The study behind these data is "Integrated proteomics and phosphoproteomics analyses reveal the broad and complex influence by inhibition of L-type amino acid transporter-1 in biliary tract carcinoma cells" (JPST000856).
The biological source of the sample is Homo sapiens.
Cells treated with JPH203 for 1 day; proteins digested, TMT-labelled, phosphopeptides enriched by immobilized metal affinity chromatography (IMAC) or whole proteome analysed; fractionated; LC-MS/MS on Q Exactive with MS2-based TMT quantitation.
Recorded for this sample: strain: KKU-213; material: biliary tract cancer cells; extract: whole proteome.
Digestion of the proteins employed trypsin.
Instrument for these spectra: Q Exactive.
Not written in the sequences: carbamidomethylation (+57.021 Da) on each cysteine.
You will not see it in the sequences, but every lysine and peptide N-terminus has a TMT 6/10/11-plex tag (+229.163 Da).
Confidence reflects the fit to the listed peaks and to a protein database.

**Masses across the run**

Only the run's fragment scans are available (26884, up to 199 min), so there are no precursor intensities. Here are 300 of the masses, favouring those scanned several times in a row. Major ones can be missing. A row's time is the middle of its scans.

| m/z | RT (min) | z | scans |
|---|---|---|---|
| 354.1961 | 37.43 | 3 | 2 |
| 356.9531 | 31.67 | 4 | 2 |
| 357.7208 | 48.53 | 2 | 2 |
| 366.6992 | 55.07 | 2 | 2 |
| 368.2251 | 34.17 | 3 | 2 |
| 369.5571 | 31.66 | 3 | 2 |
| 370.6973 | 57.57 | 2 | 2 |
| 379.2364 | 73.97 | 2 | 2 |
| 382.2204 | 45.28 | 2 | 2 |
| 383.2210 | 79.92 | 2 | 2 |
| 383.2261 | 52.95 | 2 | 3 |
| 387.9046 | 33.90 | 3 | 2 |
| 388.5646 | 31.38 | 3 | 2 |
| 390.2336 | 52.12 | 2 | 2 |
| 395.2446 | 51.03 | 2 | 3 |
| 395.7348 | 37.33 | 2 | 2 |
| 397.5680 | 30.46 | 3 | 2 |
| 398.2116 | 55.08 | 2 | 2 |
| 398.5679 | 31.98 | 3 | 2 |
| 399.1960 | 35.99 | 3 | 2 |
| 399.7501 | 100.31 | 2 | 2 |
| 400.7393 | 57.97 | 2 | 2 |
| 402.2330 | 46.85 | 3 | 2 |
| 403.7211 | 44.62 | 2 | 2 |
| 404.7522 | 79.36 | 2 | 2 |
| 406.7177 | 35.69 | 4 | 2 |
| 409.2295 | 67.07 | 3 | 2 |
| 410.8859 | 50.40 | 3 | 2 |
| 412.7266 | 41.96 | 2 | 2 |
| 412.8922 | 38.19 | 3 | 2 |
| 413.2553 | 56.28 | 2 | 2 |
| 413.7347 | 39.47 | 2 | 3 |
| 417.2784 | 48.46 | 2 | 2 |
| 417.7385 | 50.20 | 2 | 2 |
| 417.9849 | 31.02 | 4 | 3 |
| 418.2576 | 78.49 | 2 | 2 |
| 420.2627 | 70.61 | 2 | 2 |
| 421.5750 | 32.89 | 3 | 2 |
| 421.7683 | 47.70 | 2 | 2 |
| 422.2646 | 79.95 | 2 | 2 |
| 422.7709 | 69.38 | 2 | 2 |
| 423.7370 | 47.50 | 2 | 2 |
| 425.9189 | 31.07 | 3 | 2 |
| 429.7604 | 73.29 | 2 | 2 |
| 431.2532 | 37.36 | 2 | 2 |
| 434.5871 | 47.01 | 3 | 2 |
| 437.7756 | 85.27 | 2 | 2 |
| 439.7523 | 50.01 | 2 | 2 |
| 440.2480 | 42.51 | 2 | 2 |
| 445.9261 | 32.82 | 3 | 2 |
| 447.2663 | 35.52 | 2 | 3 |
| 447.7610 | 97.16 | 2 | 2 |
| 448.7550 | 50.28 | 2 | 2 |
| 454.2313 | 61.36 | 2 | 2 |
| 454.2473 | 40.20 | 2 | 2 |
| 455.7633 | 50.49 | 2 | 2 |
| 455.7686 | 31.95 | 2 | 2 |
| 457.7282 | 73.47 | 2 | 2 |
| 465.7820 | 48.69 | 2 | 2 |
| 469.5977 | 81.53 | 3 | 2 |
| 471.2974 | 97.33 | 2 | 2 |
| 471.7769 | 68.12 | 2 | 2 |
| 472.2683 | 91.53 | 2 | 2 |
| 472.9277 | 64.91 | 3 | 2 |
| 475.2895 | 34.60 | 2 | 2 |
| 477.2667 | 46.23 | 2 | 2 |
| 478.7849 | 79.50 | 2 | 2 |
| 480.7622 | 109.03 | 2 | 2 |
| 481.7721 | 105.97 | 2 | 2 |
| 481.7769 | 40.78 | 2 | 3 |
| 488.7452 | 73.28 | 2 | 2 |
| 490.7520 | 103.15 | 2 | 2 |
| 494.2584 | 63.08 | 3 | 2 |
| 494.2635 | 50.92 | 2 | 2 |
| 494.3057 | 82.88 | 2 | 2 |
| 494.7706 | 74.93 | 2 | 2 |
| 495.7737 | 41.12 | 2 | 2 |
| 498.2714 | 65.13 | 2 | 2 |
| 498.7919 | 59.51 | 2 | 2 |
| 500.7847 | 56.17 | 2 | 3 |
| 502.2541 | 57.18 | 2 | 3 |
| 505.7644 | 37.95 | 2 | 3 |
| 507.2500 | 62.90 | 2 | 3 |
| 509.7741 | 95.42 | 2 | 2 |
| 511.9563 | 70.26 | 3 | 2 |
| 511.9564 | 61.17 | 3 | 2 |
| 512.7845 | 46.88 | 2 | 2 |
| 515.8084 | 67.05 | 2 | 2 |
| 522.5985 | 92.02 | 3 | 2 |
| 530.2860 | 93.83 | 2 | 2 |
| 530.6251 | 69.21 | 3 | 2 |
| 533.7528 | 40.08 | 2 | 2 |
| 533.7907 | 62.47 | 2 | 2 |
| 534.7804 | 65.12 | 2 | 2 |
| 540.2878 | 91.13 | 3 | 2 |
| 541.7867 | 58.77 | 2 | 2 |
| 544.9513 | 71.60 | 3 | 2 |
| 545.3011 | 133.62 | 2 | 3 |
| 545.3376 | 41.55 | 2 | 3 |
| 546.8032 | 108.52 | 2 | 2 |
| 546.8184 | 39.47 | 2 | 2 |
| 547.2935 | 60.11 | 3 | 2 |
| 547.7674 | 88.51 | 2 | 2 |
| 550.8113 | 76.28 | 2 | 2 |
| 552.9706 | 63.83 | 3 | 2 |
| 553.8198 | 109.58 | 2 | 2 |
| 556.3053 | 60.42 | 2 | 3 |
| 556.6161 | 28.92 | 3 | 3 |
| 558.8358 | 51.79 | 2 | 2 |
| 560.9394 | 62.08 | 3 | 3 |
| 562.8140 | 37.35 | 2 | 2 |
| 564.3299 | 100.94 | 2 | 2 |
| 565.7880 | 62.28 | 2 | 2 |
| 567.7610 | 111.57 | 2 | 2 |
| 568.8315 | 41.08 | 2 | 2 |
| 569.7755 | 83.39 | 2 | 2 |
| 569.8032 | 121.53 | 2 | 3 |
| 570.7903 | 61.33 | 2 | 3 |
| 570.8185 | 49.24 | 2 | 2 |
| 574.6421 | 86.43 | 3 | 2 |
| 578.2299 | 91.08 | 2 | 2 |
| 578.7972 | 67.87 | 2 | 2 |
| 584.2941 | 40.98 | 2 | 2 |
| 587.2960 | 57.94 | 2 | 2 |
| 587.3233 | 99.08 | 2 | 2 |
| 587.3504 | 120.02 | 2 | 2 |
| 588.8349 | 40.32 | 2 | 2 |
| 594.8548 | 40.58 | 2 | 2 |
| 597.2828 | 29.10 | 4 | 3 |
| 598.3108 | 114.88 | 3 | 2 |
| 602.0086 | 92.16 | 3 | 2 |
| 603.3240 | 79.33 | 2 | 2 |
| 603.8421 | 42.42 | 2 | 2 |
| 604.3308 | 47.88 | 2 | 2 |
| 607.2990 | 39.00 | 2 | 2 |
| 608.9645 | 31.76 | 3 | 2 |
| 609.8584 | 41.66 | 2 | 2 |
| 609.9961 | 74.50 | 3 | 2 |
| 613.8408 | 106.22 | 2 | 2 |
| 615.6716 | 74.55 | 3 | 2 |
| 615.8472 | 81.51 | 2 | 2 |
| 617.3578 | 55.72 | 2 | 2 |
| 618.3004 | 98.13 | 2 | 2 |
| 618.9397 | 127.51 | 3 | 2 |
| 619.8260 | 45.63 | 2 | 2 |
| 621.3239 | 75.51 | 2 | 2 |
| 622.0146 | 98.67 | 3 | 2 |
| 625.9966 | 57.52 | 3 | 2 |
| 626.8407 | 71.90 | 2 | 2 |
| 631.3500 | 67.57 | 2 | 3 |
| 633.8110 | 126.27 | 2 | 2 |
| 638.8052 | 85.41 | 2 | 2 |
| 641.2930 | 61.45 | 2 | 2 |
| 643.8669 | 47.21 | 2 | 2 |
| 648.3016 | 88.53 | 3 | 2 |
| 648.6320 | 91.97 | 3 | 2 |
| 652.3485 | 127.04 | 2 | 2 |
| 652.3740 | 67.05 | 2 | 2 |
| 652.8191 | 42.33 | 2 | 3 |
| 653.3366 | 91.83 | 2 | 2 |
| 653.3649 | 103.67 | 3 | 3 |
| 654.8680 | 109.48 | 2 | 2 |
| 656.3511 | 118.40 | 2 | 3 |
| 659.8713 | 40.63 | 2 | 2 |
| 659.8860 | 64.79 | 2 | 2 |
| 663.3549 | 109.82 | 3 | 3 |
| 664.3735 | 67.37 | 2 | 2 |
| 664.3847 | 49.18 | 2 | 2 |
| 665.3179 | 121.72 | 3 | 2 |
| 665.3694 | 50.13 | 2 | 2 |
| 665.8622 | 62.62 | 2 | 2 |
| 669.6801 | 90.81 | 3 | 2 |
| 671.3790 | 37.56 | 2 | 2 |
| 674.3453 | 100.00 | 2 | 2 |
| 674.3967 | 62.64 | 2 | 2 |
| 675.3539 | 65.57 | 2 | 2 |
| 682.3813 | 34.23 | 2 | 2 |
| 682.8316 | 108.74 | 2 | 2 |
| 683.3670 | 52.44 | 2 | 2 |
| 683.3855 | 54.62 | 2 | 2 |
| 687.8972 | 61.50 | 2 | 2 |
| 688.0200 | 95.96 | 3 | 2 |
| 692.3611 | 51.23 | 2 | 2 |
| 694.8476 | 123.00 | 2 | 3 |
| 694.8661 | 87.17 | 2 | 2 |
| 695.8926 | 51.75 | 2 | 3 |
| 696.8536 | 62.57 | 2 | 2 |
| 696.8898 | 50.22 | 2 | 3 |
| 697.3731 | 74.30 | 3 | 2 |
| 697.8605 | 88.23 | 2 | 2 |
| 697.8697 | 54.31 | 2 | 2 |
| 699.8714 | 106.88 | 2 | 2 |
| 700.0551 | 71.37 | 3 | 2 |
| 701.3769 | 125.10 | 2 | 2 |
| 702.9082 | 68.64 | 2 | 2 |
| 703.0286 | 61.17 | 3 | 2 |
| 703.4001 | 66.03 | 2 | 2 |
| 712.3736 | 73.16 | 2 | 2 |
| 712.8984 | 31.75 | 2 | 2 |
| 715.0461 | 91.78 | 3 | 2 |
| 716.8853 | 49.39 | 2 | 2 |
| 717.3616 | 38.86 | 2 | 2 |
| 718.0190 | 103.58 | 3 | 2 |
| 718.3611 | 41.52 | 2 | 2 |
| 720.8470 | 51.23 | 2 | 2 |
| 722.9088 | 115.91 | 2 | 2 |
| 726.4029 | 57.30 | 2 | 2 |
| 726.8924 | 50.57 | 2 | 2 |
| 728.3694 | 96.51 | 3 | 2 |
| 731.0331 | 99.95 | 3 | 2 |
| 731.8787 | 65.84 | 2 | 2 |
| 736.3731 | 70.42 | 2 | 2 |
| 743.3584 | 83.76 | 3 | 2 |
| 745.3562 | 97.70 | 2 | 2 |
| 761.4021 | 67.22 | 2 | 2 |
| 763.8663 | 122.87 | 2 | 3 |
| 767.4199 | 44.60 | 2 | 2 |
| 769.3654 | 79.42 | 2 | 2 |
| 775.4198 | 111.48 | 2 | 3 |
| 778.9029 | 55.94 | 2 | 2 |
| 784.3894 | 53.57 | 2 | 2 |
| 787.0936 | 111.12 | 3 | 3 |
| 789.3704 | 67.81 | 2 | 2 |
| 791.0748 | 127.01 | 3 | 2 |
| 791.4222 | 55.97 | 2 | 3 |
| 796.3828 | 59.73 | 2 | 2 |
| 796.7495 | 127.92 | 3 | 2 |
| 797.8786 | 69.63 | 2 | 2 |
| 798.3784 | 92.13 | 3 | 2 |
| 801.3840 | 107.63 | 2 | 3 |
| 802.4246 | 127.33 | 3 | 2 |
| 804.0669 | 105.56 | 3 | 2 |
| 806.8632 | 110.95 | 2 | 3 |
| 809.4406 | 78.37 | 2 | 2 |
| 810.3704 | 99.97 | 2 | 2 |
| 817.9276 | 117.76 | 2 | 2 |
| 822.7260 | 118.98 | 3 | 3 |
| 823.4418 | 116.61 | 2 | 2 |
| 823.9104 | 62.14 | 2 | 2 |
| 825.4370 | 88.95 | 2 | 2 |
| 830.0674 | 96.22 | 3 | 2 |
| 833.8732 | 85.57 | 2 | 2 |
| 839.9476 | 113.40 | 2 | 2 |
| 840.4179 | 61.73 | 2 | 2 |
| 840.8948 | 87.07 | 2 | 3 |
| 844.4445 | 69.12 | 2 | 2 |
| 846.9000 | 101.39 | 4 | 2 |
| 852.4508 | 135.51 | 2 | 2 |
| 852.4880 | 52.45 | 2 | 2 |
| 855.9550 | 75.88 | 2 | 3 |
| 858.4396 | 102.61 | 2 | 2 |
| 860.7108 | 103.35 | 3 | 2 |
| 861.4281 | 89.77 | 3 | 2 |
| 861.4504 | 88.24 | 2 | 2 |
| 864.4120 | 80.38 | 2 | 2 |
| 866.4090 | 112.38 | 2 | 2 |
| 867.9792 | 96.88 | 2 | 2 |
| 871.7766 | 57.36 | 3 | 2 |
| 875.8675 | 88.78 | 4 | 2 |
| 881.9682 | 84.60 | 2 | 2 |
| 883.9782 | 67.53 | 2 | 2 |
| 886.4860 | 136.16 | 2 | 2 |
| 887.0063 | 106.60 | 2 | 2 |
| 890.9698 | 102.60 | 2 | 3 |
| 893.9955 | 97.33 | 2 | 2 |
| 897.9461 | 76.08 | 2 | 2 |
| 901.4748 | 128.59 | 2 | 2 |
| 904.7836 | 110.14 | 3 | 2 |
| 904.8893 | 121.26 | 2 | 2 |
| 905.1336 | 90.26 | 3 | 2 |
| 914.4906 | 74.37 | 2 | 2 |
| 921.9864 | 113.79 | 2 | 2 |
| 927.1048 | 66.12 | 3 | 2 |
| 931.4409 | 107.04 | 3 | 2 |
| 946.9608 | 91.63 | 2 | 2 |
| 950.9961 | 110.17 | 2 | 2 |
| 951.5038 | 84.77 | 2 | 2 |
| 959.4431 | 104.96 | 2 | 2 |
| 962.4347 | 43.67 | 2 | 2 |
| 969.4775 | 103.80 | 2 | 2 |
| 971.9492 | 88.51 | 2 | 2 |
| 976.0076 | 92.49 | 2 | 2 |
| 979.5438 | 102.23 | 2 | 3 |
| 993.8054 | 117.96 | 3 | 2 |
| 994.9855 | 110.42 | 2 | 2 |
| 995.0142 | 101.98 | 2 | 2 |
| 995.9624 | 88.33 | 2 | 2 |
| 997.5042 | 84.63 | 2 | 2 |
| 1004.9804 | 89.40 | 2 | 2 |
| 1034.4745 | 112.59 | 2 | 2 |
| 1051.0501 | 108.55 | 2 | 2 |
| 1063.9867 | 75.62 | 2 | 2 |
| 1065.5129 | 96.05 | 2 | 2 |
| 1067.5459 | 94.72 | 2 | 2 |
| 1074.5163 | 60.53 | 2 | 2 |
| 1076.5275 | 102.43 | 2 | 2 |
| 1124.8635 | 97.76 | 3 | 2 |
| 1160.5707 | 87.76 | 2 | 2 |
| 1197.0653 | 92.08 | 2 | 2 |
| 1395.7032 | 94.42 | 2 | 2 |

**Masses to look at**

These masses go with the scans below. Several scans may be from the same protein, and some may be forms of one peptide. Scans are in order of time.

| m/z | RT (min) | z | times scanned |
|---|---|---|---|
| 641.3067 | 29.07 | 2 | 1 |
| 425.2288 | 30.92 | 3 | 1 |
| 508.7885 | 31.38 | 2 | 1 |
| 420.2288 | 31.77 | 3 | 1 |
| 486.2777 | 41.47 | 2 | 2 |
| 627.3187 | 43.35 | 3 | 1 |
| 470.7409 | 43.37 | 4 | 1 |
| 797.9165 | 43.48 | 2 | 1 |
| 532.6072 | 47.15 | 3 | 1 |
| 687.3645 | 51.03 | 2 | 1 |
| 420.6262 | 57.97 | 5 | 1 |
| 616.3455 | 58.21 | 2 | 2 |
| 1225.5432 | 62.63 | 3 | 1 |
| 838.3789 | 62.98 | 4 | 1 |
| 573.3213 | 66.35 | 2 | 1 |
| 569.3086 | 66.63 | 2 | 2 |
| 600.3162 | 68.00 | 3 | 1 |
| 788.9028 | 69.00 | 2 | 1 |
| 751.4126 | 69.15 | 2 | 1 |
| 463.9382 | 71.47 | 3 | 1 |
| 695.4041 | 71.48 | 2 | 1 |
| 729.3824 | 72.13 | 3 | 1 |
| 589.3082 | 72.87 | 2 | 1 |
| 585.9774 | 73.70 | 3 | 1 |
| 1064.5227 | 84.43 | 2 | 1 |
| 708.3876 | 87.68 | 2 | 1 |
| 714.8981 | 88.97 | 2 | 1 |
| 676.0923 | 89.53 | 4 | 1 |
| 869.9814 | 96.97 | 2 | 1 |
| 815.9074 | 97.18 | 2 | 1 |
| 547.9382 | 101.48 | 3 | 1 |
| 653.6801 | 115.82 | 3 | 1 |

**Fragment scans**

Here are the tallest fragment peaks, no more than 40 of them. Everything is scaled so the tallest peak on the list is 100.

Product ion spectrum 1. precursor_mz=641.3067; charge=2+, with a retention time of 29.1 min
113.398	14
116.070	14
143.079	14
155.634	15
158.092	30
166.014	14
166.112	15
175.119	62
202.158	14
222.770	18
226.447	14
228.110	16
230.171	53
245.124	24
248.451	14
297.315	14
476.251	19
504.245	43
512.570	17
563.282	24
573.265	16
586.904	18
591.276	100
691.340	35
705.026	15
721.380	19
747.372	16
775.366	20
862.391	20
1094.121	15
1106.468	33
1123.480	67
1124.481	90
Best hit: GGCSPSSSASR
Posterior probability: 80%
Could also be: n/a
From: Gap junction beta-3 protein (GJB3, O75712), if the peptide is right
Marked peaks: 158.092 y1-NH3; 175.119 y1; 230.171 whole tag; 245.124 y2-NH3; 476.251 a3; 504.245 b3; 563.282 a4; 573.265 b4-H2O; 591.276 b4; 691.340 y7; 747.372 a6; 775.366 b6; 862.391 b7

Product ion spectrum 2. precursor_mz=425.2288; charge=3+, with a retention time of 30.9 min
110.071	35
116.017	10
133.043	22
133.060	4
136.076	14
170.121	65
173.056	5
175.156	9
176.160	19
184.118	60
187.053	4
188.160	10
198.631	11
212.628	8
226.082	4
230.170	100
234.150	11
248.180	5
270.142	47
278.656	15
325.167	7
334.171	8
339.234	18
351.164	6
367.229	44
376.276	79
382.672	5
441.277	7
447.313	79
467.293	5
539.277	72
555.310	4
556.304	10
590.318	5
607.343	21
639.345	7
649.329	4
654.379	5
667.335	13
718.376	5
Best hit: HGDQCAK
Posterior probability: 99%
Could also be: n/a
From: Gap junction beta-3 protein (GJB3, O75712)
Marked peaks: 110.071 H immonium; 133.043 C(cam) immonium; 173.056 GD internal; 184.118 b1 2+; 212.628 b2 2+; 230.170 whole tag; 270.142 b3 2+; 325.167 b4-H2O 2+; 334.171 b4 2+; 339.234 a1; 367.229 b1; 376.276 y1; 447.313 y2; 539.277 b3; 590.318 y3-NH3; 607.343 y3; 639.345 a4; 649.329 b4-H2O; 667.335 b4; 718.376 y4-NH3

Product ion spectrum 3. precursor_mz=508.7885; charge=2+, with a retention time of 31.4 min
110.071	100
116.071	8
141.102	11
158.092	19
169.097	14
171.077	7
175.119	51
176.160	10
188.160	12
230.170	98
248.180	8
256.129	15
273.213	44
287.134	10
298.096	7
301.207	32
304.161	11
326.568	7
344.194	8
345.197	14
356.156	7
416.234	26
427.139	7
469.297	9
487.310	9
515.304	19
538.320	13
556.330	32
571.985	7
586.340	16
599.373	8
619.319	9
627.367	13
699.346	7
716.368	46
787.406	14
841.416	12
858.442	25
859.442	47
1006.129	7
Best hit: APASAQSR
Posterior probability: 95%
Could also be: n/a
From: Sterol regulatory element-binding protein 1 (SREBF1, P36956)
Marked peaks: 158.092 y1-NH3; 175.119 y1; 230.170 whole tag; 256.129 PAS internal; 273.213 a1; 287.134 SAQ internal; 301.207 b1; 469.297 b3; 538.320 b4-H2O; 556.330 b4; 599.373 a5; 619.319 y6; 627.367 b5; 699.346 y7-NH3; 716.368 y7

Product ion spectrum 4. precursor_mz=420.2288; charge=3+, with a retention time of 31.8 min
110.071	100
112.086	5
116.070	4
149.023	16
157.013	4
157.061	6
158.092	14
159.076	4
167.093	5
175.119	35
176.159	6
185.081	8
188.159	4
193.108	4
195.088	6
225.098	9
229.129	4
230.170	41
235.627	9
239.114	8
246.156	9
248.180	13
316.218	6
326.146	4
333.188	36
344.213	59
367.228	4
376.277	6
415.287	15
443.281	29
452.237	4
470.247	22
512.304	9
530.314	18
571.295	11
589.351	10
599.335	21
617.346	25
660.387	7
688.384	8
Best hit: NVSSATHSAR
Posterior probability: 99%
Could also be: n/a
From: Centrosomal protein of 131 kDa (CEP131, Q9UPN4)
Marked peaks: 110.071 H immonium; 112.086 R-NH3 immonium; 158.092 y1-NH3; 159.076 SA internal; 175.119 y1; 225.098 HS internal; 229.129 y2-NH3; 230.170 whole tag; 235.627 y4 2+; 239.114 TH internal; 246.156 y2; 316.218 a1; 326.146 THS internal; 333.188 y3; 344.213 b1; 415.287 a2; 443.281 b2; 452.237 y4-H2O; 470.247 y4; 512.304 b3-H2O; 530.314 b3; 571.295 y5; 589.351 a4; 599.335 b4-H2O; 617.346 b4; 660.387 a5; 688.384 b5

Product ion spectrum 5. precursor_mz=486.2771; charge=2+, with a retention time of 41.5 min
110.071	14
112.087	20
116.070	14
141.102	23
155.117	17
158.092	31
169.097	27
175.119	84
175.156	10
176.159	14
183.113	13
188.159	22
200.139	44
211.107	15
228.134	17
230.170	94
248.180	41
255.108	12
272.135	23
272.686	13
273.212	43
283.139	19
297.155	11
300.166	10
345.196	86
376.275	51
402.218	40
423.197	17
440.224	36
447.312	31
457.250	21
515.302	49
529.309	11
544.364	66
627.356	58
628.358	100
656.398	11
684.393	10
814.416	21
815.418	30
Best hit: none found

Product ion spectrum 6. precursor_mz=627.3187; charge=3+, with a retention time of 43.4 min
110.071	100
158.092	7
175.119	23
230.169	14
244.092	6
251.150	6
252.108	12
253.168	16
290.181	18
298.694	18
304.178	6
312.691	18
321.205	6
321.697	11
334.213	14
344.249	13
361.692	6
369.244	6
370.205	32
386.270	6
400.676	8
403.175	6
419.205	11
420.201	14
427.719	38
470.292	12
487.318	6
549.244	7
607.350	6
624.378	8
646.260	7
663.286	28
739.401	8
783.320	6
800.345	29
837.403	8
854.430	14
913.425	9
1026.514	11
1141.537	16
Best hit: RTHN[Deamidated]DIIHNENMR
Posterior probability: 99%
Could also be: n/a
From: Ezrin (EZR, P15311)
Marked peaks: 110.071 H immonium; 158.092 y1-NH3; 175.119 y1; 230.169 whole tag; 244.092 NE internal; 251.150 IH internal; 252.108 HN internal; 304.178 b3-NH3 2+; 312.691 b3 2+; 361.692 b4-NH3 2+; 370.205 b4 2+; 386.270 b1; 400.676 y6 2+; 403.175 y3-NH3; 419.205 b5-NH3 2+; 420.201 y3; 427.719 b5 2+; 470.292 b2-NH3; 487.318 b2; 549.244 y4; 607.350 b3-NH3; 624.378 b3; 646.260 y5-NH3; 663.286 y5; 739.401 b4; 783.320 y6-NH3; 800.345 y6; 837.403 b5-NH3; 854.430 b5; 913.425 y7; 1026.514 y8; 1141.537 y9

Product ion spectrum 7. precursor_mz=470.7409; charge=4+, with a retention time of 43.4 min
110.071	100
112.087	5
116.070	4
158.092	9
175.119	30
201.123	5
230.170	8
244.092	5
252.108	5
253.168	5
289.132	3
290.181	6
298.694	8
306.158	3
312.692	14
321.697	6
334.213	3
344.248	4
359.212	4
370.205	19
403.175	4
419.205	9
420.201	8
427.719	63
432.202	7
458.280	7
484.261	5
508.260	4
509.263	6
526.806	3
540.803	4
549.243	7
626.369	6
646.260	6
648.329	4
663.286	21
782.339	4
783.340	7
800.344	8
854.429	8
The same neutral mass as scan 6, at another charge and at about the same time. The peaks in common include scan 6's b4 2+, b5, b5 2+, y1, y3, y4, y5 and y6.
Best hit: RTHN[Deamidated]DIIHNENMR
Posterior probability: 99%
Could also be: n/a
From: Ezrin (EZR, P15311)
Marked peaks: 110.071 H immonium; 112.087 R-NH3 immonium; 158.092 y1-NH3; 175.119 y1; 230.170 whole tag; 244.092 NE internal; 252.108 HN internal; 289.132 y2-NH3; 306.158 y2; 312.692 b3 2+; 370.205 b4 2+; 403.175 y3-NH3; 419.205 b5-NH3 2+; 420.201 y3; 427.719 b5 2+; 484.261 b6 2+; 540.803 b7 2+; 549.243 y4; 646.260 y5-NH3; 663.286 y5; 782.339 y6-H2O; 800.344 y6; 854.429 b5

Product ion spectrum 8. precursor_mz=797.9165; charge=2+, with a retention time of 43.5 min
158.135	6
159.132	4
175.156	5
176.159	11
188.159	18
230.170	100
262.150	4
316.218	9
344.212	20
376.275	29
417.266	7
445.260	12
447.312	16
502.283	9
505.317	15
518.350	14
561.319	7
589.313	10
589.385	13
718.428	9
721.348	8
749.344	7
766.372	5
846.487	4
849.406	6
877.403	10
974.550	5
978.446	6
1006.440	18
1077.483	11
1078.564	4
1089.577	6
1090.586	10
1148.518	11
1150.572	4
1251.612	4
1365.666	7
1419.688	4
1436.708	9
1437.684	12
Best hit: NTGSCQEAAAK
Posterior probability: 99%
Could also be: n/a
From: Serine palmitoyltransferase 2 (SPTLC2, O15270)
Marked peaks: 230.170 whole tag; 316.218 a1; 344.212 b1; 376.275 y1; 417.266 a2; 445.260 b2; 447.312 y2; 502.283 b3; 518.350 y3; 561.319 a4; 589.313 b4; 589.385 y4; 718.428 y5; 721.348 a5; 749.344 b5; 846.487 y6; 849.406 a6; 877.403 b6; 978.446 a7; 1006.440 b7; 1077.483 b8; 1148.518 b9; 1150.572 y9; 1251.612 y10

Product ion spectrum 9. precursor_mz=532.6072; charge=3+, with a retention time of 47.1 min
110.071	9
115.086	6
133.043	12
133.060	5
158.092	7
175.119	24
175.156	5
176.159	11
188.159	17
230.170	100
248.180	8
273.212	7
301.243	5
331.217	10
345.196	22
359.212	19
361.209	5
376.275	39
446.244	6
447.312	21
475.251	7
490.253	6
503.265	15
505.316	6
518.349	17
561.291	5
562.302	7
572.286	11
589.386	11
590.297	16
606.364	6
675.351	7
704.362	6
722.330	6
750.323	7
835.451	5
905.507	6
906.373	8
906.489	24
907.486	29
Compared with scan 8, the neutral mass is about 0.98 Da heavier. The peaks in common include scan 8's y1, y2, y3 and y4. Moved by the same mass: scan 8's b1 to 345.196, b2 to 446.244, b3 to 503.265, b4 to 590.297, b5 to 750.323.
Best hit: N[Deamidated]TGSCQEAAAK
Posterior probability: 99%
Could also be: n/a
From: Serine palmitoyltransferase 2 (SPTLC2, O15270)
Marked peaks: 133.043 C(cam) immonium; 230.170 whole tag; 345.196 b1; 376.275 y1; 446.244 b2; 447.312 y2; 503.265 b3; 518.349 y3; 562.302 a4; 572.286 b4-H2O; 589.386 y4; 590.297 b4; 722.330 a5; 750.323 b5

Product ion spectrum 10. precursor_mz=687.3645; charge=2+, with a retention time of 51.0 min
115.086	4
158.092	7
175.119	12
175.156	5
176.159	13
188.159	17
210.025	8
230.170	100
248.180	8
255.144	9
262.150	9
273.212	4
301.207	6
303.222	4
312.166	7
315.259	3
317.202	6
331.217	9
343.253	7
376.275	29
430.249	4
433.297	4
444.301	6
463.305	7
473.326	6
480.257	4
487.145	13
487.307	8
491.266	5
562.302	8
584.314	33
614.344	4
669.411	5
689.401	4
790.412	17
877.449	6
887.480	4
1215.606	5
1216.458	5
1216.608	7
Best hit: SSSALDSPAGPR
Posterior probability: 99%
Could also be: n/a
From: Centrosomal protein of 131 kDa (CEP131, Q9UPN4)
Marked peaks: 158.092 y1-NH3; 175.119 y1; 230.170 whole tag; 255.144 y2-NH3; 312.166 y3-NH3; 317.202 b1; 480.257 y5-NH3; 491.266 b3; 562.302 b4; 584.314 y6; 790.412 b6; 877.449 b7

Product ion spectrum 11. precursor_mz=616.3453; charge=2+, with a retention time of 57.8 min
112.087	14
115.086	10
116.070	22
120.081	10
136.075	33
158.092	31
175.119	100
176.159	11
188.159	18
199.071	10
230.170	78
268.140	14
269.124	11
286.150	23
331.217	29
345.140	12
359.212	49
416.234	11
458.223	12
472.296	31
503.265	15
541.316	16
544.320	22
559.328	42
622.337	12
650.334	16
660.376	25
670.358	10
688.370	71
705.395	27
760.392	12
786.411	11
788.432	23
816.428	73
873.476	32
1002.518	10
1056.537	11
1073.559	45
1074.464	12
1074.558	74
Best hit: ELSEQIQR
Posterior probability: 99%
Could also be: n/a
From: Ezrin (EZR, P15311)
Marked peaks: 112.087 R-NH3 immonium; 158.092 y1-NH3; 175.119 y1; 230.170 whole tag; 286.150 y2-NH3; 331.217 a1; 345.140 SEQ internal; 359.212 b1; 458.223 LSEQ internal; 472.296 b2; 541.316 b3-H2O; 544.320 y4; 559.328 b3; 660.376 a4; 670.358 b4-H2O; 688.370 b4; 760.392 y6; 788.432 a5; 816.428 b5; 873.476 y7

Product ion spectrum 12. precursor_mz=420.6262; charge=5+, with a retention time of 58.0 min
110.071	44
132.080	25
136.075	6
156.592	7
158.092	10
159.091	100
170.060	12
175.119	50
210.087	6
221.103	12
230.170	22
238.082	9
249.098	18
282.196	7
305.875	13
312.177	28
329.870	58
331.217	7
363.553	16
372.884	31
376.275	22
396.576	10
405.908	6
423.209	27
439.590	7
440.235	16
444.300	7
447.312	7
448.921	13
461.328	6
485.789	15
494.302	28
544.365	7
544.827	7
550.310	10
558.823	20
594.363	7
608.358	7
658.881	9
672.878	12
Best hit: RKEDEVEEWQHR
Posterior probability: 99%
Could also be: n/a
From: Ezrin (EZR, P15311)
Marked peaks: 110.071 H immonium; 156.592 y2 2+; 158.092 y1-NH3; 159.091 W immonium; 175.119 y1; 230.170 whole tag; 312.177 y2; 329.870 b4 3+; 372.884 b5 3+; 405.908 b6 3+; 423.209 y3-NH3; 440.235 y3; 448.921 b7 3+; 485.789 b4-NH3 2+; 494.302 b4 2+; 550.310 b5-NH3 2+; 558.823 b5 2+; 608.358 b6 2+; 672.878 b7 2+

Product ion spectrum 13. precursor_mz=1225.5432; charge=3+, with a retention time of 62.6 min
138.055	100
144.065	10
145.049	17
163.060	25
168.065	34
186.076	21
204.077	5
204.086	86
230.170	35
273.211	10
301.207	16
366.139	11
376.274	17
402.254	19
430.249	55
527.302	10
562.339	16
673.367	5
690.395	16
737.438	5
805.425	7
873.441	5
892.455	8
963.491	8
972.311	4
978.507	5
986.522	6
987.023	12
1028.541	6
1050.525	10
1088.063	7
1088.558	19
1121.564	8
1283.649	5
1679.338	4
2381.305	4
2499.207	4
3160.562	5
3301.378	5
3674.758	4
Best hit: AEPPLN[Glycan:HexNAc2Hex8]ASASDQGEK
Posterior probability: 90%
Could also be: n/a
From: Hypoxia up-regulated protein 1 (HYOU1, Q9Y4L1)
Marked peaks: 138.055 oxonium HexNAc fragment; 144.065 oxonium HexNAc fragment; 168.065 oxonium HexNAc-2H2O; 186.076 oxonium HexNAc-H2O; 204.086 oxonium HexNAc; 230.170 whole tag; 273.211 a1; 301.207 b1; 366.139 oxonium HexHexNAc; 376.274 y1; 402.254 a2; 430.249 b2; 527.302 b3; 562.339 y3; 673.367 y4-NH3; 690.395 y4; 737.438 b5; 805.425 y5; 892.455 y6; 963.491 y7; 986.522 Y0 2+; 987.023 Y0 2+ M+1; 1050.525 y8; 1088.063 Y1 2+; 1121.564 y9

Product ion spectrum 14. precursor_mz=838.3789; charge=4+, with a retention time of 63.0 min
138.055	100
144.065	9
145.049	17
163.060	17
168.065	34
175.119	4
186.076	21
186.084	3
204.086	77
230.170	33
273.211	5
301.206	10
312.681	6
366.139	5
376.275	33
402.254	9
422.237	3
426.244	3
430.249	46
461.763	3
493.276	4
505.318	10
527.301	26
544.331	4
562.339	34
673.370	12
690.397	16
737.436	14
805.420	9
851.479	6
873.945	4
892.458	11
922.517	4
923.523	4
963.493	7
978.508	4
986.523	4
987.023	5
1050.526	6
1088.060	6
Best hit: AEPPLN[Glycan:HexNAc2Hex6]ASASDQGEK
Posterior probability: 90%
Could also be: n/a
From: Hypoxia up-regulated protein 1 (HYOU1, Q9Y4L1)
Marked peaks: 138.055 oxonium HexNAc fragment; 144.065 oxonium HexNAc fragment; 168.065 oxonium HexNAc-2H2O; 186.076 oxonium HexNAc-H2O; 204.086 oxonium HexNAc; 230.170 whole tag; 273.211 a1; 301.206 b1; 366.139 oxonium HexHexNAc; 376.275 y1; 402.254 a2; 422.237 PPLN internal; 430.249 b2; 493.276 PPLNA internal; 505.318 y2; 527.301 b3; 544.331 y3-H2O; 562.339 y3; 673.370 y4-NH3; 690.397 y4; 737.436 b5; 805.420 y5; 851.479 b6; 892.458 y6; 922.517 b7; 923.523 b7 M+1; 963.493 y7; 986.523 Y0 2+; 987.023 Y0 2+ M+1; 1050.526 y8; 1088.060 Y1 2+

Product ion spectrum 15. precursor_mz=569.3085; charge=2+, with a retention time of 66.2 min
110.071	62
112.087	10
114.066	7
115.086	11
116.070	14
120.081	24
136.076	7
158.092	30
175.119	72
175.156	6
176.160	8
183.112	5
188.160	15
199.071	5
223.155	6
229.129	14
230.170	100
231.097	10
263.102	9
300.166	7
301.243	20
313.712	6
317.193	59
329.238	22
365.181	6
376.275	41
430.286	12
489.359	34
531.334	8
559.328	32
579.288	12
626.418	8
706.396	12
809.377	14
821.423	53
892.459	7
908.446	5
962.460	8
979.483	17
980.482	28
Best hit: VTEFDAAR
Posterior probability: 99%
Could also be: n/a
From: Vacuolar protein sorting-associated protein 45 (VPS45, Q9NRW7)
Marked peaks: 112.087 R-NH3 immonium; 120.081 F immonium; 158.092 y1-NH3; 175.119 y1; 229.129 y2-NH3; 230.170 whole tag; 231.097 TE internal; 263.102 FD internal; 300.166 y3-NH3; 301.243 a1; 317.193 y3; 329.238 b1; 430.286 b2; 531.334 a3; 559.328 b3; 579.288 y5; 706.396 b4; 809.377 y7; 821.423 b5; 892.459 b6

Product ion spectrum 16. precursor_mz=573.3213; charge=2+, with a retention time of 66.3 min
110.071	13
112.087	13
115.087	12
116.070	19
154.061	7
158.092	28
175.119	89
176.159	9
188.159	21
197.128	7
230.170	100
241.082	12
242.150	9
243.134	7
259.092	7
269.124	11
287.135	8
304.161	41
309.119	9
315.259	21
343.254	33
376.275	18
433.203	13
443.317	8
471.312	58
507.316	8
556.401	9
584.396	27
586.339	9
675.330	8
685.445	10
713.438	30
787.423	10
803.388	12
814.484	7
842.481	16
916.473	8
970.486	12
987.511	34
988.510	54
Best hit: LQLEEER
Posterior probability: 85%
Could also be: n/a
From: Ezrin (EZR, P15311) (or a close relative)
Marked peaks: 112.087 R-NH3 immonium; 158.092 y1-NH3; 175.119 y1; 230.170 whole tag; 241.082 EE-H2O internal; 242.150 QL internal; 243.134 LE internal; 259.092 EE internal; 287.135 y2-NH3; 304.161 y2; 315.259 a1; 343.254 b1; 433.203 y3; 443.317 a2; 471.312 b2; 556.401 a3; 584.396 b3; 675.330 y5; 685.445 a4; 713.438 b4; 803.388 y6; 814.484 a5; 842.481 b5

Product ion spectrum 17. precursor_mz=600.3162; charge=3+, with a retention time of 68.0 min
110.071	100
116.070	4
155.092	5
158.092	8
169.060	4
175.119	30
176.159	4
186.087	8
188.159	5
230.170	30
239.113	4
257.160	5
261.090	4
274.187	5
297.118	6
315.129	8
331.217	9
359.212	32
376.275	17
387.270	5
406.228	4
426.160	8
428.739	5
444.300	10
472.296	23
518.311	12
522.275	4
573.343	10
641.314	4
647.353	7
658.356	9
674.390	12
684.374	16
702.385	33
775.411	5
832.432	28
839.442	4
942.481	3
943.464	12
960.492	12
Best hit: EIETHQGQEMLVR
Posterior probability: 98%
Could also be: n/a
From: Serine protease FAM111A (FAM111A, Q96PZ2)
Marked peaks: 110.071 H immonium; 158.092 y1-NH3; 175.119 y1; 186.087 QG internal; 230.170 whole tag; 239.113 TH internal; 257.160 y2-NH3; 261.090 EM internal; 274.187 y2; 297.118 GQE-H2O internal; 315.129 GQE internal; 331.217 a1; 359.212 b1; 387.270 y3; 444.300 a2; 472.296 b2; 518.311 y4; 573.343 a3; 641.314 b9 2+; 647.353 y5; 674.390 a4; 684.374 b4-H2O; 702.385 b4; 775.411 y6; 832.432 y7; 839.442 b5; 942.481 y8-H2O; 943.464 y8-NH3; 960.492 y8

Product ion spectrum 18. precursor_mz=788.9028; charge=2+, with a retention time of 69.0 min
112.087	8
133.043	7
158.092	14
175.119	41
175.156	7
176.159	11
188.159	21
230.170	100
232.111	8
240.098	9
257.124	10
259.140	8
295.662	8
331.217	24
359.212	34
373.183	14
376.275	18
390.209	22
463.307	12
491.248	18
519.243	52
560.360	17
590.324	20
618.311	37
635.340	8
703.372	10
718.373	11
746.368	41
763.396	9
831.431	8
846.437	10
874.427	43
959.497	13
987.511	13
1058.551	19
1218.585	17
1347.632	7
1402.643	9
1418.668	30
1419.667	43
Best hit: ECVQQLAENTR
Posterior probability: 99%
Could also be: n/a
From: Serine palmitoyltransferase 2 (SPTLC2, O15270)
Marked peaks: 112.087 R-NH3 immonium; 133.043 C(cam) immonium; 158.092 y1-NH3; 175.119 y1; 230.170 whole tag; 257.124 QQ internal; 259.140 y2-NH3; 331.217 a1; 359.212 b1; 373.183 y3-NH3; 390.209 y3; 491.248 a2; 519.243 b2; 618.311 b3; 703.372 y6; 718.373 a4; 746.368 b4; 831.431 y7; 846.437 a5; 874.427 b5; 959.497 y8; 987.511 b6; 1058.551 b7; 1218.585 y10

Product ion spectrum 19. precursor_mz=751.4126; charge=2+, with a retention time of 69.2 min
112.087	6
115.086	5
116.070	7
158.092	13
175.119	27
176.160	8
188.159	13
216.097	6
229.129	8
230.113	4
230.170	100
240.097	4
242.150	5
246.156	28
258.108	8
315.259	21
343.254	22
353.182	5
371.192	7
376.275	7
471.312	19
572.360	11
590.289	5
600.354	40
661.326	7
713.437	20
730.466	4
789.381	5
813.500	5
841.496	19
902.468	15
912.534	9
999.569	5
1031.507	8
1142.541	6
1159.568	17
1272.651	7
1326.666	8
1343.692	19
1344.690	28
Best hit: IQELQASQEAR
Posterior probability: 99%
Could also be: n/a
From: Mitotic spindle assembly checkpoint protein MAD1 (MAD1L1, Q9Y6D9)
Marked peaks: 112.087 R-NH3 immonium; 158.092 y1-NH3; 175.119 y1; 216.097 SQ internal; 229.129 y2-NH3; 230.113 QE-CO internal; 230.170 whole tag; 240.097 QE-H2O internal; 242.150 LQ internal; 246.156 y2; 258.108 QE internal; 315.259 a1; 343.254 b1; 353.182 QEL-H2O internal; 371.192 QEL internal; 471.312 b2; 572.360 a3; 590.289 y5; 600.354 b3; 661.326 y6; 713.437 b4; 789.381 y7; 813.500 a5; 841.496 b5; 902.468 y8; 912.534 b6; 999.569 b7; 1031.507 y9; 1142.541 y10-NH3; 1159.568 y10

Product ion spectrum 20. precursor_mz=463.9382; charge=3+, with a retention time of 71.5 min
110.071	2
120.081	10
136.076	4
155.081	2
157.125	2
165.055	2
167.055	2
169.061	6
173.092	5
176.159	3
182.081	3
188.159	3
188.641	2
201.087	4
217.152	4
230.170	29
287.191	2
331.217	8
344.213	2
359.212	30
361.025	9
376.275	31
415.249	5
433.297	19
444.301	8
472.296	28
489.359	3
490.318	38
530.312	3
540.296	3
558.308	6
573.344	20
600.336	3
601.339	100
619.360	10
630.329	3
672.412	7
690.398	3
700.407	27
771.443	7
Best hit: ELEVAEGGK
Posterior probability: 99%
Could also be: n/a
From: Hsp90 co-chaperone Cdc37 (CDC37, Q16543)
Marked peaks: 173.092 AE-CO internal; 188.641 y1 2+; 201.087 AE internal; 217.152 y2 2+; 230.170 whole tag; 331.217 a1; 359.212 b1; 376.275 y1; 433.297 y2; 444.301 a2; 472.296 b2; 490.318 y3; 573.344 a3; 601.339 b3; 619.360 y4; 672.412 a4; 690.398 y5; 700.407 b4; 771.443 b5

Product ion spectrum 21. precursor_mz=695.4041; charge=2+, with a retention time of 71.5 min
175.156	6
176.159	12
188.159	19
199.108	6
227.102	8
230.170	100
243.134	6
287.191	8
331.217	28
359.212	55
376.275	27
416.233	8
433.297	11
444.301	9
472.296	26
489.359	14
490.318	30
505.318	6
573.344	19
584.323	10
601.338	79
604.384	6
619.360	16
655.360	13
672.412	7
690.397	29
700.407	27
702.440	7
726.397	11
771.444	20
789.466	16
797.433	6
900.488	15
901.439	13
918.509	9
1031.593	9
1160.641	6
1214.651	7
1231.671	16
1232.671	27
Same neutral mass as scan 20, in a different charge state and at about the same time. Recurring here: scan 20's b3, b4, b5, y1, y2, y3, y4 and y5.
Best hit: ELEVAEGGK
Posterior probability: 99%
Could also be: n/a
From: Hsp90 co-chaperone Cdc37 (CDC37, Q16543)
Marked peaks: 230.170 whole tag; 243.134 LE internal; 331.217 a1; 359.212 b1; 376.275 y1; 433.297 y2; 444.301 a2; 472.296 b2; 490.318 y3; 573.344 a3; 601.338 b3; 619.360 y4; 672.412 a4; 690.397 y5; 700.407 b4; 771.444 b5; 789.466 y6; 900.488 b6; 918.509 y7; 1031.593 y8
Probably co-isolated: GEPAAAAAPEAGASPVEK (3+, m/z 694.38): 416.233 b2; 505.318 y2; 584.323 b4; 604.384 y3; 655.360 b5; 726.397 b6; 797.433 b7

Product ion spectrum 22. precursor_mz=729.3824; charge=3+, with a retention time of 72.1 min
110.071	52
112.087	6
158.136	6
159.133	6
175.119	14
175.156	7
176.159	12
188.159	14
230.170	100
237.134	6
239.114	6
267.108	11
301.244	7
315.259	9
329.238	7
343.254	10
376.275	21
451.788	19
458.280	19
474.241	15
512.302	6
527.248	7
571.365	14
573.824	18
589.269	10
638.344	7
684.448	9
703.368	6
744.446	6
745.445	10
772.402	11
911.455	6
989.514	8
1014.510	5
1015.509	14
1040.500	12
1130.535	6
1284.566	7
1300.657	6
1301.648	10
Best hit: LKSDEDEERVHEEL
Posterior probability: 90%
Could also be: n/a
From: Peptidyl-prolyl cis-trans isomerase FKBP10 (FKBP10, Q96AY3)
Marked peaks: 110.071 H immonium; 112.087 R-NH3 immonium; 230.170 whole tag; 315.259 a1; 343.254 b1; 451.788 b4 2+; 527.248 y4; 573.824 b6 2+; 638.344 b7 2+; 772.402 b9-NH3 2+; 911.455 y7; 1040.500 y8; 1284.566 y10

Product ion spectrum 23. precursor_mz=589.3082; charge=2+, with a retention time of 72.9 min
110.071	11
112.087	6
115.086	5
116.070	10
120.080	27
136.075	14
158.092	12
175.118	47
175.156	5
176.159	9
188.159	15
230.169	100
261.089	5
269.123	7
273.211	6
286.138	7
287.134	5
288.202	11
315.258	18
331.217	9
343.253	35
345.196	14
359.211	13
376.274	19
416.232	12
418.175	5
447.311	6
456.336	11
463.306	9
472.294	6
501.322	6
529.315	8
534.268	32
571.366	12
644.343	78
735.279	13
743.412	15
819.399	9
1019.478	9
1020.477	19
Best hit: EGLDVMER
Posterior probability: 99%
Could also be: n/a
From: E3 ubiquitin-protein ligase MARCHF5 (MARCHF5, Q9NX47)
Marked peaks: 112.087 R-NH3 immonium; 158.092 y1-NH3; 175.118 y1; 230.169 whole tag; 286.138 GLD internal; 287.134 y2-NH3; 331.217 a1; 359.211 b1; 416.232 b2; 418.175 y3-NH3; 501.322 a3; 529.315 b3; 534.268 y4; 644.343 b4; 743.412 b5; 819.399 y7

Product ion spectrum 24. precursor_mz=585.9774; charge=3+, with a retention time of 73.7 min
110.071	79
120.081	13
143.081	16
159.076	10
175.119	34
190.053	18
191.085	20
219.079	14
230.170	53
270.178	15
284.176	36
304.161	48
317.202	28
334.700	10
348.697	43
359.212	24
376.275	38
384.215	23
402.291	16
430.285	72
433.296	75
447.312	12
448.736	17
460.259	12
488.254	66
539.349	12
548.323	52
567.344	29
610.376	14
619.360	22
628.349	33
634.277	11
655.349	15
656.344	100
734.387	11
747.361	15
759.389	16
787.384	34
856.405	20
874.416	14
Best hit: SLHEAELLQSDER
Posterior probability: 90%
Could also be: n/a
From: Centrosomal protein of 131 kDa (CEP131, Q9UPN4)
Marked peaks: 110.071 H immonium; 175.119 y1; 230.170 whole tag; 284.176 b3 2+; 304.161 y2; 317.202 b1; 348.697 b4 2+; 384.215 b5 2+; 402.291 a2; 430.285 b2; 448.736 b6 2+; 539.349 a3; 567.344 b3; 634.277 y5; 747.361 y6

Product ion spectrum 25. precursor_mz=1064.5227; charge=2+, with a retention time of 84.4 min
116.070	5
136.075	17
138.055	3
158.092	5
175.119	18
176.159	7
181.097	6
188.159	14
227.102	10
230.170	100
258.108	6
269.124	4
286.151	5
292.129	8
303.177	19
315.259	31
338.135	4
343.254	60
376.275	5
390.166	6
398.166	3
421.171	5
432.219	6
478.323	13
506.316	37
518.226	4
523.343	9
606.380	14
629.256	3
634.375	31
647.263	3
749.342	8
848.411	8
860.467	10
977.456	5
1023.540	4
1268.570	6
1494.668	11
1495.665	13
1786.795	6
Best hit: LYQPEYQEVSTEEQR
Posterior probability: 99%
Could also be: n/a
From: Hypoxia up-regulated protein 1 (HYOU1, Q9Y4L1)
Marked peaks: 136.075 Y immonium; 158.092 y1-NH3; 175.119 y1; 227.102 PE internal; 230.170 whole tag; 258.108 QE internal; 286.151 y2-NH3; 292.129 YQ internal; 303.177 y2; 315.259 a1; 343.254 b1; 390.166 PEY internal; 421.171 EYQ internal; 432.219 y3; 478.323 a2; 506.316 b2; 518.226 YQPE internal; 606.380 a3; 634.375 b3; 647.263 PEYQE internal; 749.342 y6; 848.411 y7; 860.467 b5; 977.456 y8; 1023.540 b6; 1268.570 y10; 1494.668 y12; 1495.665 y12 M+1

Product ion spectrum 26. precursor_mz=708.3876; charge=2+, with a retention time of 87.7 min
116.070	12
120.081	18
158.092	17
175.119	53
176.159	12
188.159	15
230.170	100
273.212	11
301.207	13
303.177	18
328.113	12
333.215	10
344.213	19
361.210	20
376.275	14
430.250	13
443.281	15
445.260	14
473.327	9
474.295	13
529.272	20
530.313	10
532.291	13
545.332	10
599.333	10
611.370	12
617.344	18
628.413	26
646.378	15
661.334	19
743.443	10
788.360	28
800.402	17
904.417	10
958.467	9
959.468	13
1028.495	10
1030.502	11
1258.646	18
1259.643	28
Best hit: AEAGDN[Deamidated]LGALVR
Posterior probability: 99%
Could also be: n/a
From: Elongation factor Tu, mitochondrial (TUFM, P49411)
Marked peaks: 158.092 y1-NH3; 175.119 y1; 230.170 whole tag; 273.212 a1; 301.207 b1; 430.250 b2; 628.413 y6; 743.443 y7; 788.360 b6; 958.467 b8

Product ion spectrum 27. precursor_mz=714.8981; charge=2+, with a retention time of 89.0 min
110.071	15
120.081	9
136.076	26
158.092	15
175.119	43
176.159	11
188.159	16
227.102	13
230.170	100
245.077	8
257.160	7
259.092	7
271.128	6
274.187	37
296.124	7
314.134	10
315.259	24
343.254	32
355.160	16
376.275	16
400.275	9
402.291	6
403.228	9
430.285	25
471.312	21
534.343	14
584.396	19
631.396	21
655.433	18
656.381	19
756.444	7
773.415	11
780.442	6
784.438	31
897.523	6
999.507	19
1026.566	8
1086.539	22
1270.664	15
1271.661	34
Best hit: LSPEQLEEVR
Posterior probability: 99%
Could also be: n/a
From: Phosphorylase b kinase gamma catalytic chain, liver/testis isoform (PHKG2, P15735)
Marked peaks: 158.092 y1-NH3; 175.119 y1; 227.102 PE internal; 230.170 whole tag; 257.160 y2-NH3; 259.092 EE internal; 274.187 y2; 296.124 SPE-H2O internal; 314.134 SPE internal; 315.259 a1; 343.254 b1; 355.160 PEQ internal; 402.291 a2; 403.228 y3; 430.285 b2; 656.381 b4; 756.444 a5; 773.415 y6; 784.438 b5; 897.523 b6; 999.507 y8; 1026.566 b7; 1086.539 y9

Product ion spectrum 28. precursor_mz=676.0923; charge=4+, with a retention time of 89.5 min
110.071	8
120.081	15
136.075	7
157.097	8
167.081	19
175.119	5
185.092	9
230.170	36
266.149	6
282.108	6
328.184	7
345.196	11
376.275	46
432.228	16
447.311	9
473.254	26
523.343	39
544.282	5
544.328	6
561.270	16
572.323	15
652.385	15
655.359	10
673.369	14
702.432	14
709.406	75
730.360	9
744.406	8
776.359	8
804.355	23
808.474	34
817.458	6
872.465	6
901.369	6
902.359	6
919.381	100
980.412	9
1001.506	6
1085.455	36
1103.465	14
Best hit: DQVTAQEIFQDNHEDGPTAK
Posterior probability: 99%
Could also be: n/a
From: X-ray repair cross-complementing protein 5 (XRCC5, P13010)
Marked peaks: 110.071 H immonium; 120.081 F immonium; 230.170 whole tag; 345.196 b1; 376.275 y1; 447.311 y2; 473.254 b2; 544.328 a3; 572.323 b3; 655.359 b4-H2O; 673.369 b4; 702.432 y5; 744.406 b5; 817.458 y6; 872.465 b6; 1001.506 b7

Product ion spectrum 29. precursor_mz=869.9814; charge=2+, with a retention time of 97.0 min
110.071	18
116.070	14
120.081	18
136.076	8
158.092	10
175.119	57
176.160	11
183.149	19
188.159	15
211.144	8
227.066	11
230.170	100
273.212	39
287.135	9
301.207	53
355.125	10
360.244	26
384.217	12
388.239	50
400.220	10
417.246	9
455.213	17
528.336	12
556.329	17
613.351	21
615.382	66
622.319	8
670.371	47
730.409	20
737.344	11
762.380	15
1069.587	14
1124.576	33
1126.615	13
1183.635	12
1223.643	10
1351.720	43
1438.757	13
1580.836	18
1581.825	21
Best hit: ASPAGGPLEDVVIER
Posterior probability: 99%
Could also be: n/a
From: Peptidyl-prolyl cis-trans isomerase FKBP10 (FKBP10, Q96AY3)
Marked peaks: 158.092 y1-NH3; 175.119 y1; 183.149 PL-CO internal; 211.144 PL internal; 230.170 whole tag; 273.212 a1; 287.135 y2-NH3; 301.207 b1; 360.244 a2; 388.239 b2; 400.220 y3-NH3; 417.246 y3; 455.213 PLED internal; 528.336 a4; 556.329 b4; 613.351 b5; 615.382 y5; 670.371 b6; 730.409 y6; 1069.587 y9; 1124.576 b10; 1126.615 y10; 1183.635 y11; 1223.643 b11; 1351.720 y13; 1438.757 y14

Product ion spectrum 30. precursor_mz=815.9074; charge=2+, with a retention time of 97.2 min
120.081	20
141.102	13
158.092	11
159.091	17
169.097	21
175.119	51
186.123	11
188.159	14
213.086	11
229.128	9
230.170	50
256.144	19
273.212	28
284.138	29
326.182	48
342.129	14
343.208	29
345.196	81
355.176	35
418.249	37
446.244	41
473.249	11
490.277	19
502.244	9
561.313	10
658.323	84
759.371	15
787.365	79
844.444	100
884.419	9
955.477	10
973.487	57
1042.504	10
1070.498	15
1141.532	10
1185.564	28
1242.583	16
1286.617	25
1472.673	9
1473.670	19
Best hit: DTPDEPWAFPAR
Posterior probability: 99%
Could also be: n/a
From: Staphylococcal nuclease domain-containing protein 1 (SND1, Q7KZF4)
Marked peaks: 120.081 F immonium; 141.102 PA-CO internal; 158.092 y1-NH3; 159.091 W immonium; 169.097 PA internal; 175.119 y1; 213.086 PD internal; 229.128 y2-NH3; 230.170 whole tag; 256.144 PW-CO internal; 284.138 PW internal; 326.182 y3-NH3; 342.129 PDE internal; 343.208 y3; 345.196 b1; 355.176 PWA internal; 418.249 a2; 446.244 b2; 473.249 y4-NH3; 490.277 y4; 502.244 PWAF internal; 561.313 y5; 658.323 b4; 759.371 a5; 787.365 b5; 844.444 y7; 884.419 b6; 955.477 y8-H2O; 973.487 y8; 1042.504 a7; 1070.498 b7; 1141.532 b8; 1185.564 y10; 1286.617 y11

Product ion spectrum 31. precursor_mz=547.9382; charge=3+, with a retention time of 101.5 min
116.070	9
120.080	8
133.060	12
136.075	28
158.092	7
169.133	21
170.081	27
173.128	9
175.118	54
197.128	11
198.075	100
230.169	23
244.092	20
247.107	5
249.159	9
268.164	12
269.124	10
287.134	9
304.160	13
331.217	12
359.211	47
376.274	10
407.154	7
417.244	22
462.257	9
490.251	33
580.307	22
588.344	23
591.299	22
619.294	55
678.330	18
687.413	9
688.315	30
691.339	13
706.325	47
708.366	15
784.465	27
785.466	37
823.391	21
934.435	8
Best hit: EMESIDQYIER
Posterior probability: 99%
Could also be: n/a
From: Nucleolar and spindle-associated protein 1 (NUSAP1, Q9BXS6)
Marked peaks: 136.075 Y immonium; 158.092 y1-NH3; 175.118 y1; 230.169 whole tag; 244.092 DQ internal; 287.134 y2-NH3; 304.160 y2; 331.217 a1; 359.211 b1; 407.154 DQY internal; 417.244 y3; 462.257 a2; 490.251 b2; 580.307 y4; 591.299 a3; 619.294 b3; 678.330 a4; 688.315 b4-H2O; 691.339 y5-NH3; 706.325 b4; 708.366 y5; 823.391 y6; 934.435 b6

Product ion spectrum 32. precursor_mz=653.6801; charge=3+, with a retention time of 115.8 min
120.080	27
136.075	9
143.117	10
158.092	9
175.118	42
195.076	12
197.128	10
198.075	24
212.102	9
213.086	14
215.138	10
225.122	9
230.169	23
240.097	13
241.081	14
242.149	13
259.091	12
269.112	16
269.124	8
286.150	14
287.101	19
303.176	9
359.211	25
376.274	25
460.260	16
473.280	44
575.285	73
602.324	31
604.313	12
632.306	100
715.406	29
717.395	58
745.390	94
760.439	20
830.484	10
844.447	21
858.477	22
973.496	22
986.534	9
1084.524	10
Best hit: ETN[Deamidated]GLLQEELEGLQR
Posterior probability: 99%
Could also be: n/a
From: Mitotic spindle assembly checkpoint protein MAD1 (MAD1L1, Q9Y6D9)
Marked peaks: 158.092 y1-NH3; 175.118 y1; 230.169 whole tag; 241.081 EE-H2O internal; 242.149 LQ internal; 259.091 EE internal; 286.150 y2-NH3; 303.176 y2; 359.211 b1; 460.260 b2; 473.280 y4; 575.285 b3; 602.324 y5; 604.313 a4; 632.306 b4; 715.406 y6; 717.395 a5; 745.390 b5; 830.484 a6; 844.447 y7; 858.477 b6; 973.496 y8; 986.534 b7; 1084.524 y9-NH3

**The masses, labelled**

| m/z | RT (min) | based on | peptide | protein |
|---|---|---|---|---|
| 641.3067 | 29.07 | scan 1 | GGCSPSSSASR (uncertain) | GJB3, if the peptide is right |
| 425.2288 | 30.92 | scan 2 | HGDQCAK | GJB3 |
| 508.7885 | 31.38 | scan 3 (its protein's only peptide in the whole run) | APASAQSR | SREBF1 (rests on one peptide) |
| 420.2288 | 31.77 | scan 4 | NVSSATHSAR | CEP131 |
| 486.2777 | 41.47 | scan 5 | unassigned | - |
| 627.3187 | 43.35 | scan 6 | RTHN[Deamidated]DIIHNENMR | EZR |
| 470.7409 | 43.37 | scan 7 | RTHN[Deamidated]DIIHNENMR | EZR |
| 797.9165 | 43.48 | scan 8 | NTGSCQEAAAK | SPTLC2 |
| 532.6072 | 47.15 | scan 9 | N[Deamidated]TGSCQEAAAK | SPTLC2 |
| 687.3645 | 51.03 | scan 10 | SSSALDSPAGPR | CEP131 |
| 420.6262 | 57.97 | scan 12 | RKEDEVEEWQHR | EZR |
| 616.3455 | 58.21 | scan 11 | ELSEQIQR | EZR |
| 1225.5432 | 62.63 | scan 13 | AEPPLN[Glycan:HexNAc2Hex8]ASASDQGEK | HYOU1 |
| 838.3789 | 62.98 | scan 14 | AEPPLN[Glycan:HexNAc2Hex6]ASASDQGEK | HYOU1 |
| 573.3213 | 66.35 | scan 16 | LQLEEER | EZR (or a close relative) |
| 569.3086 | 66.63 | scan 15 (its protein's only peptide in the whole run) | VTEFDAAR | VPS45 (rests on one peptide) |
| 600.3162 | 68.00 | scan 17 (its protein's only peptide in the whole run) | EIETHQGQEMLVR | FAM111A (rests on one peptide) |
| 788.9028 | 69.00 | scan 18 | ECVQQLAENTR | SPTLC2 |
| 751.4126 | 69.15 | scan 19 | IQELQASQEAR | MAD1L1 |
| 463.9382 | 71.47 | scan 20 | ELEVAEGGK | CDC37 |
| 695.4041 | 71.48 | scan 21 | ELEVAEGGK | CDC37 |
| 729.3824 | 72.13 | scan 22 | LKSDEDEERVHEEL | FKBP10 |
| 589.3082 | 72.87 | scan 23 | EGLDVMER | MARCHF5 |
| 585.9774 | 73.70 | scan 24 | SLHEAELLQSDER | CEP131 |
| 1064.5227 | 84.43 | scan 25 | LYQPEYQEVSTEEQR | HYOU1 |
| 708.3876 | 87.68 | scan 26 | AEAGDN[Deamidated]LGALVR | TUFM |
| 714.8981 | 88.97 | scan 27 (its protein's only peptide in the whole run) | LSPEQLEEVR | PHKG2 (rests on one peptide) |
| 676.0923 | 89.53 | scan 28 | DQVTAQEIFQDNHEDGPTAK | XRCC5 |
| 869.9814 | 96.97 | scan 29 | ASPAGGPLEDVVIER | FKBP10 |
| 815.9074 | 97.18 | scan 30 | DTPDEPWAFPAR | SND1 |
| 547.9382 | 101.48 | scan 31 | EMESIDQYIER | NUSAP1 |
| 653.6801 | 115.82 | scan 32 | ETN[Deamidated]GLLQEELEGLQR | MAD1L1 |

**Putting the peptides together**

- Scans 4, 10 and 24: 3 peptides of Centrosomal protein of 131 kDa (CEP131, Q9UPN4). These scans cover residues 144-155, 232-241 and 731-743 of its 1083 residues.
- Scans 6, 7, 11, 12 and 16: 4 peptides of Ezrin (EZR, P15311). These scans cover residues 364-371, 373-379, 437-448 and 547-559 of its 586 residues. 1 of the peptides could also come from a close relative.
- Scans 8, 9 and 18: 2 peptides of Serine palmitoyltransferase 2 (SPTLC2, O15270). These scans cover residues 184-194 and 437-447 of its 562 residues.
- Scans 13, 14 and 25: 2 peptides of Hypoxia up-regulated protein 1 (HYOU1, Q9Y4L1). These scans cover residues 754-768 and 926-940 of its 999 residues.
- Scans 19 and 32: 2 peptides of Mitotic spindle assembly checkpoint protein MAD1 (MAD1L1, Q9Y6D9). These scans cover residues 208-218 and 274-288 of its 718 residues.
- Scans 22 and 29: 2 peptides of Peptidyl-prolyl cis-trans isomerase FKBP10 (FKBP10, Q96AY3). These scans cover residues 34-48 and 569-582 of its 582 residues.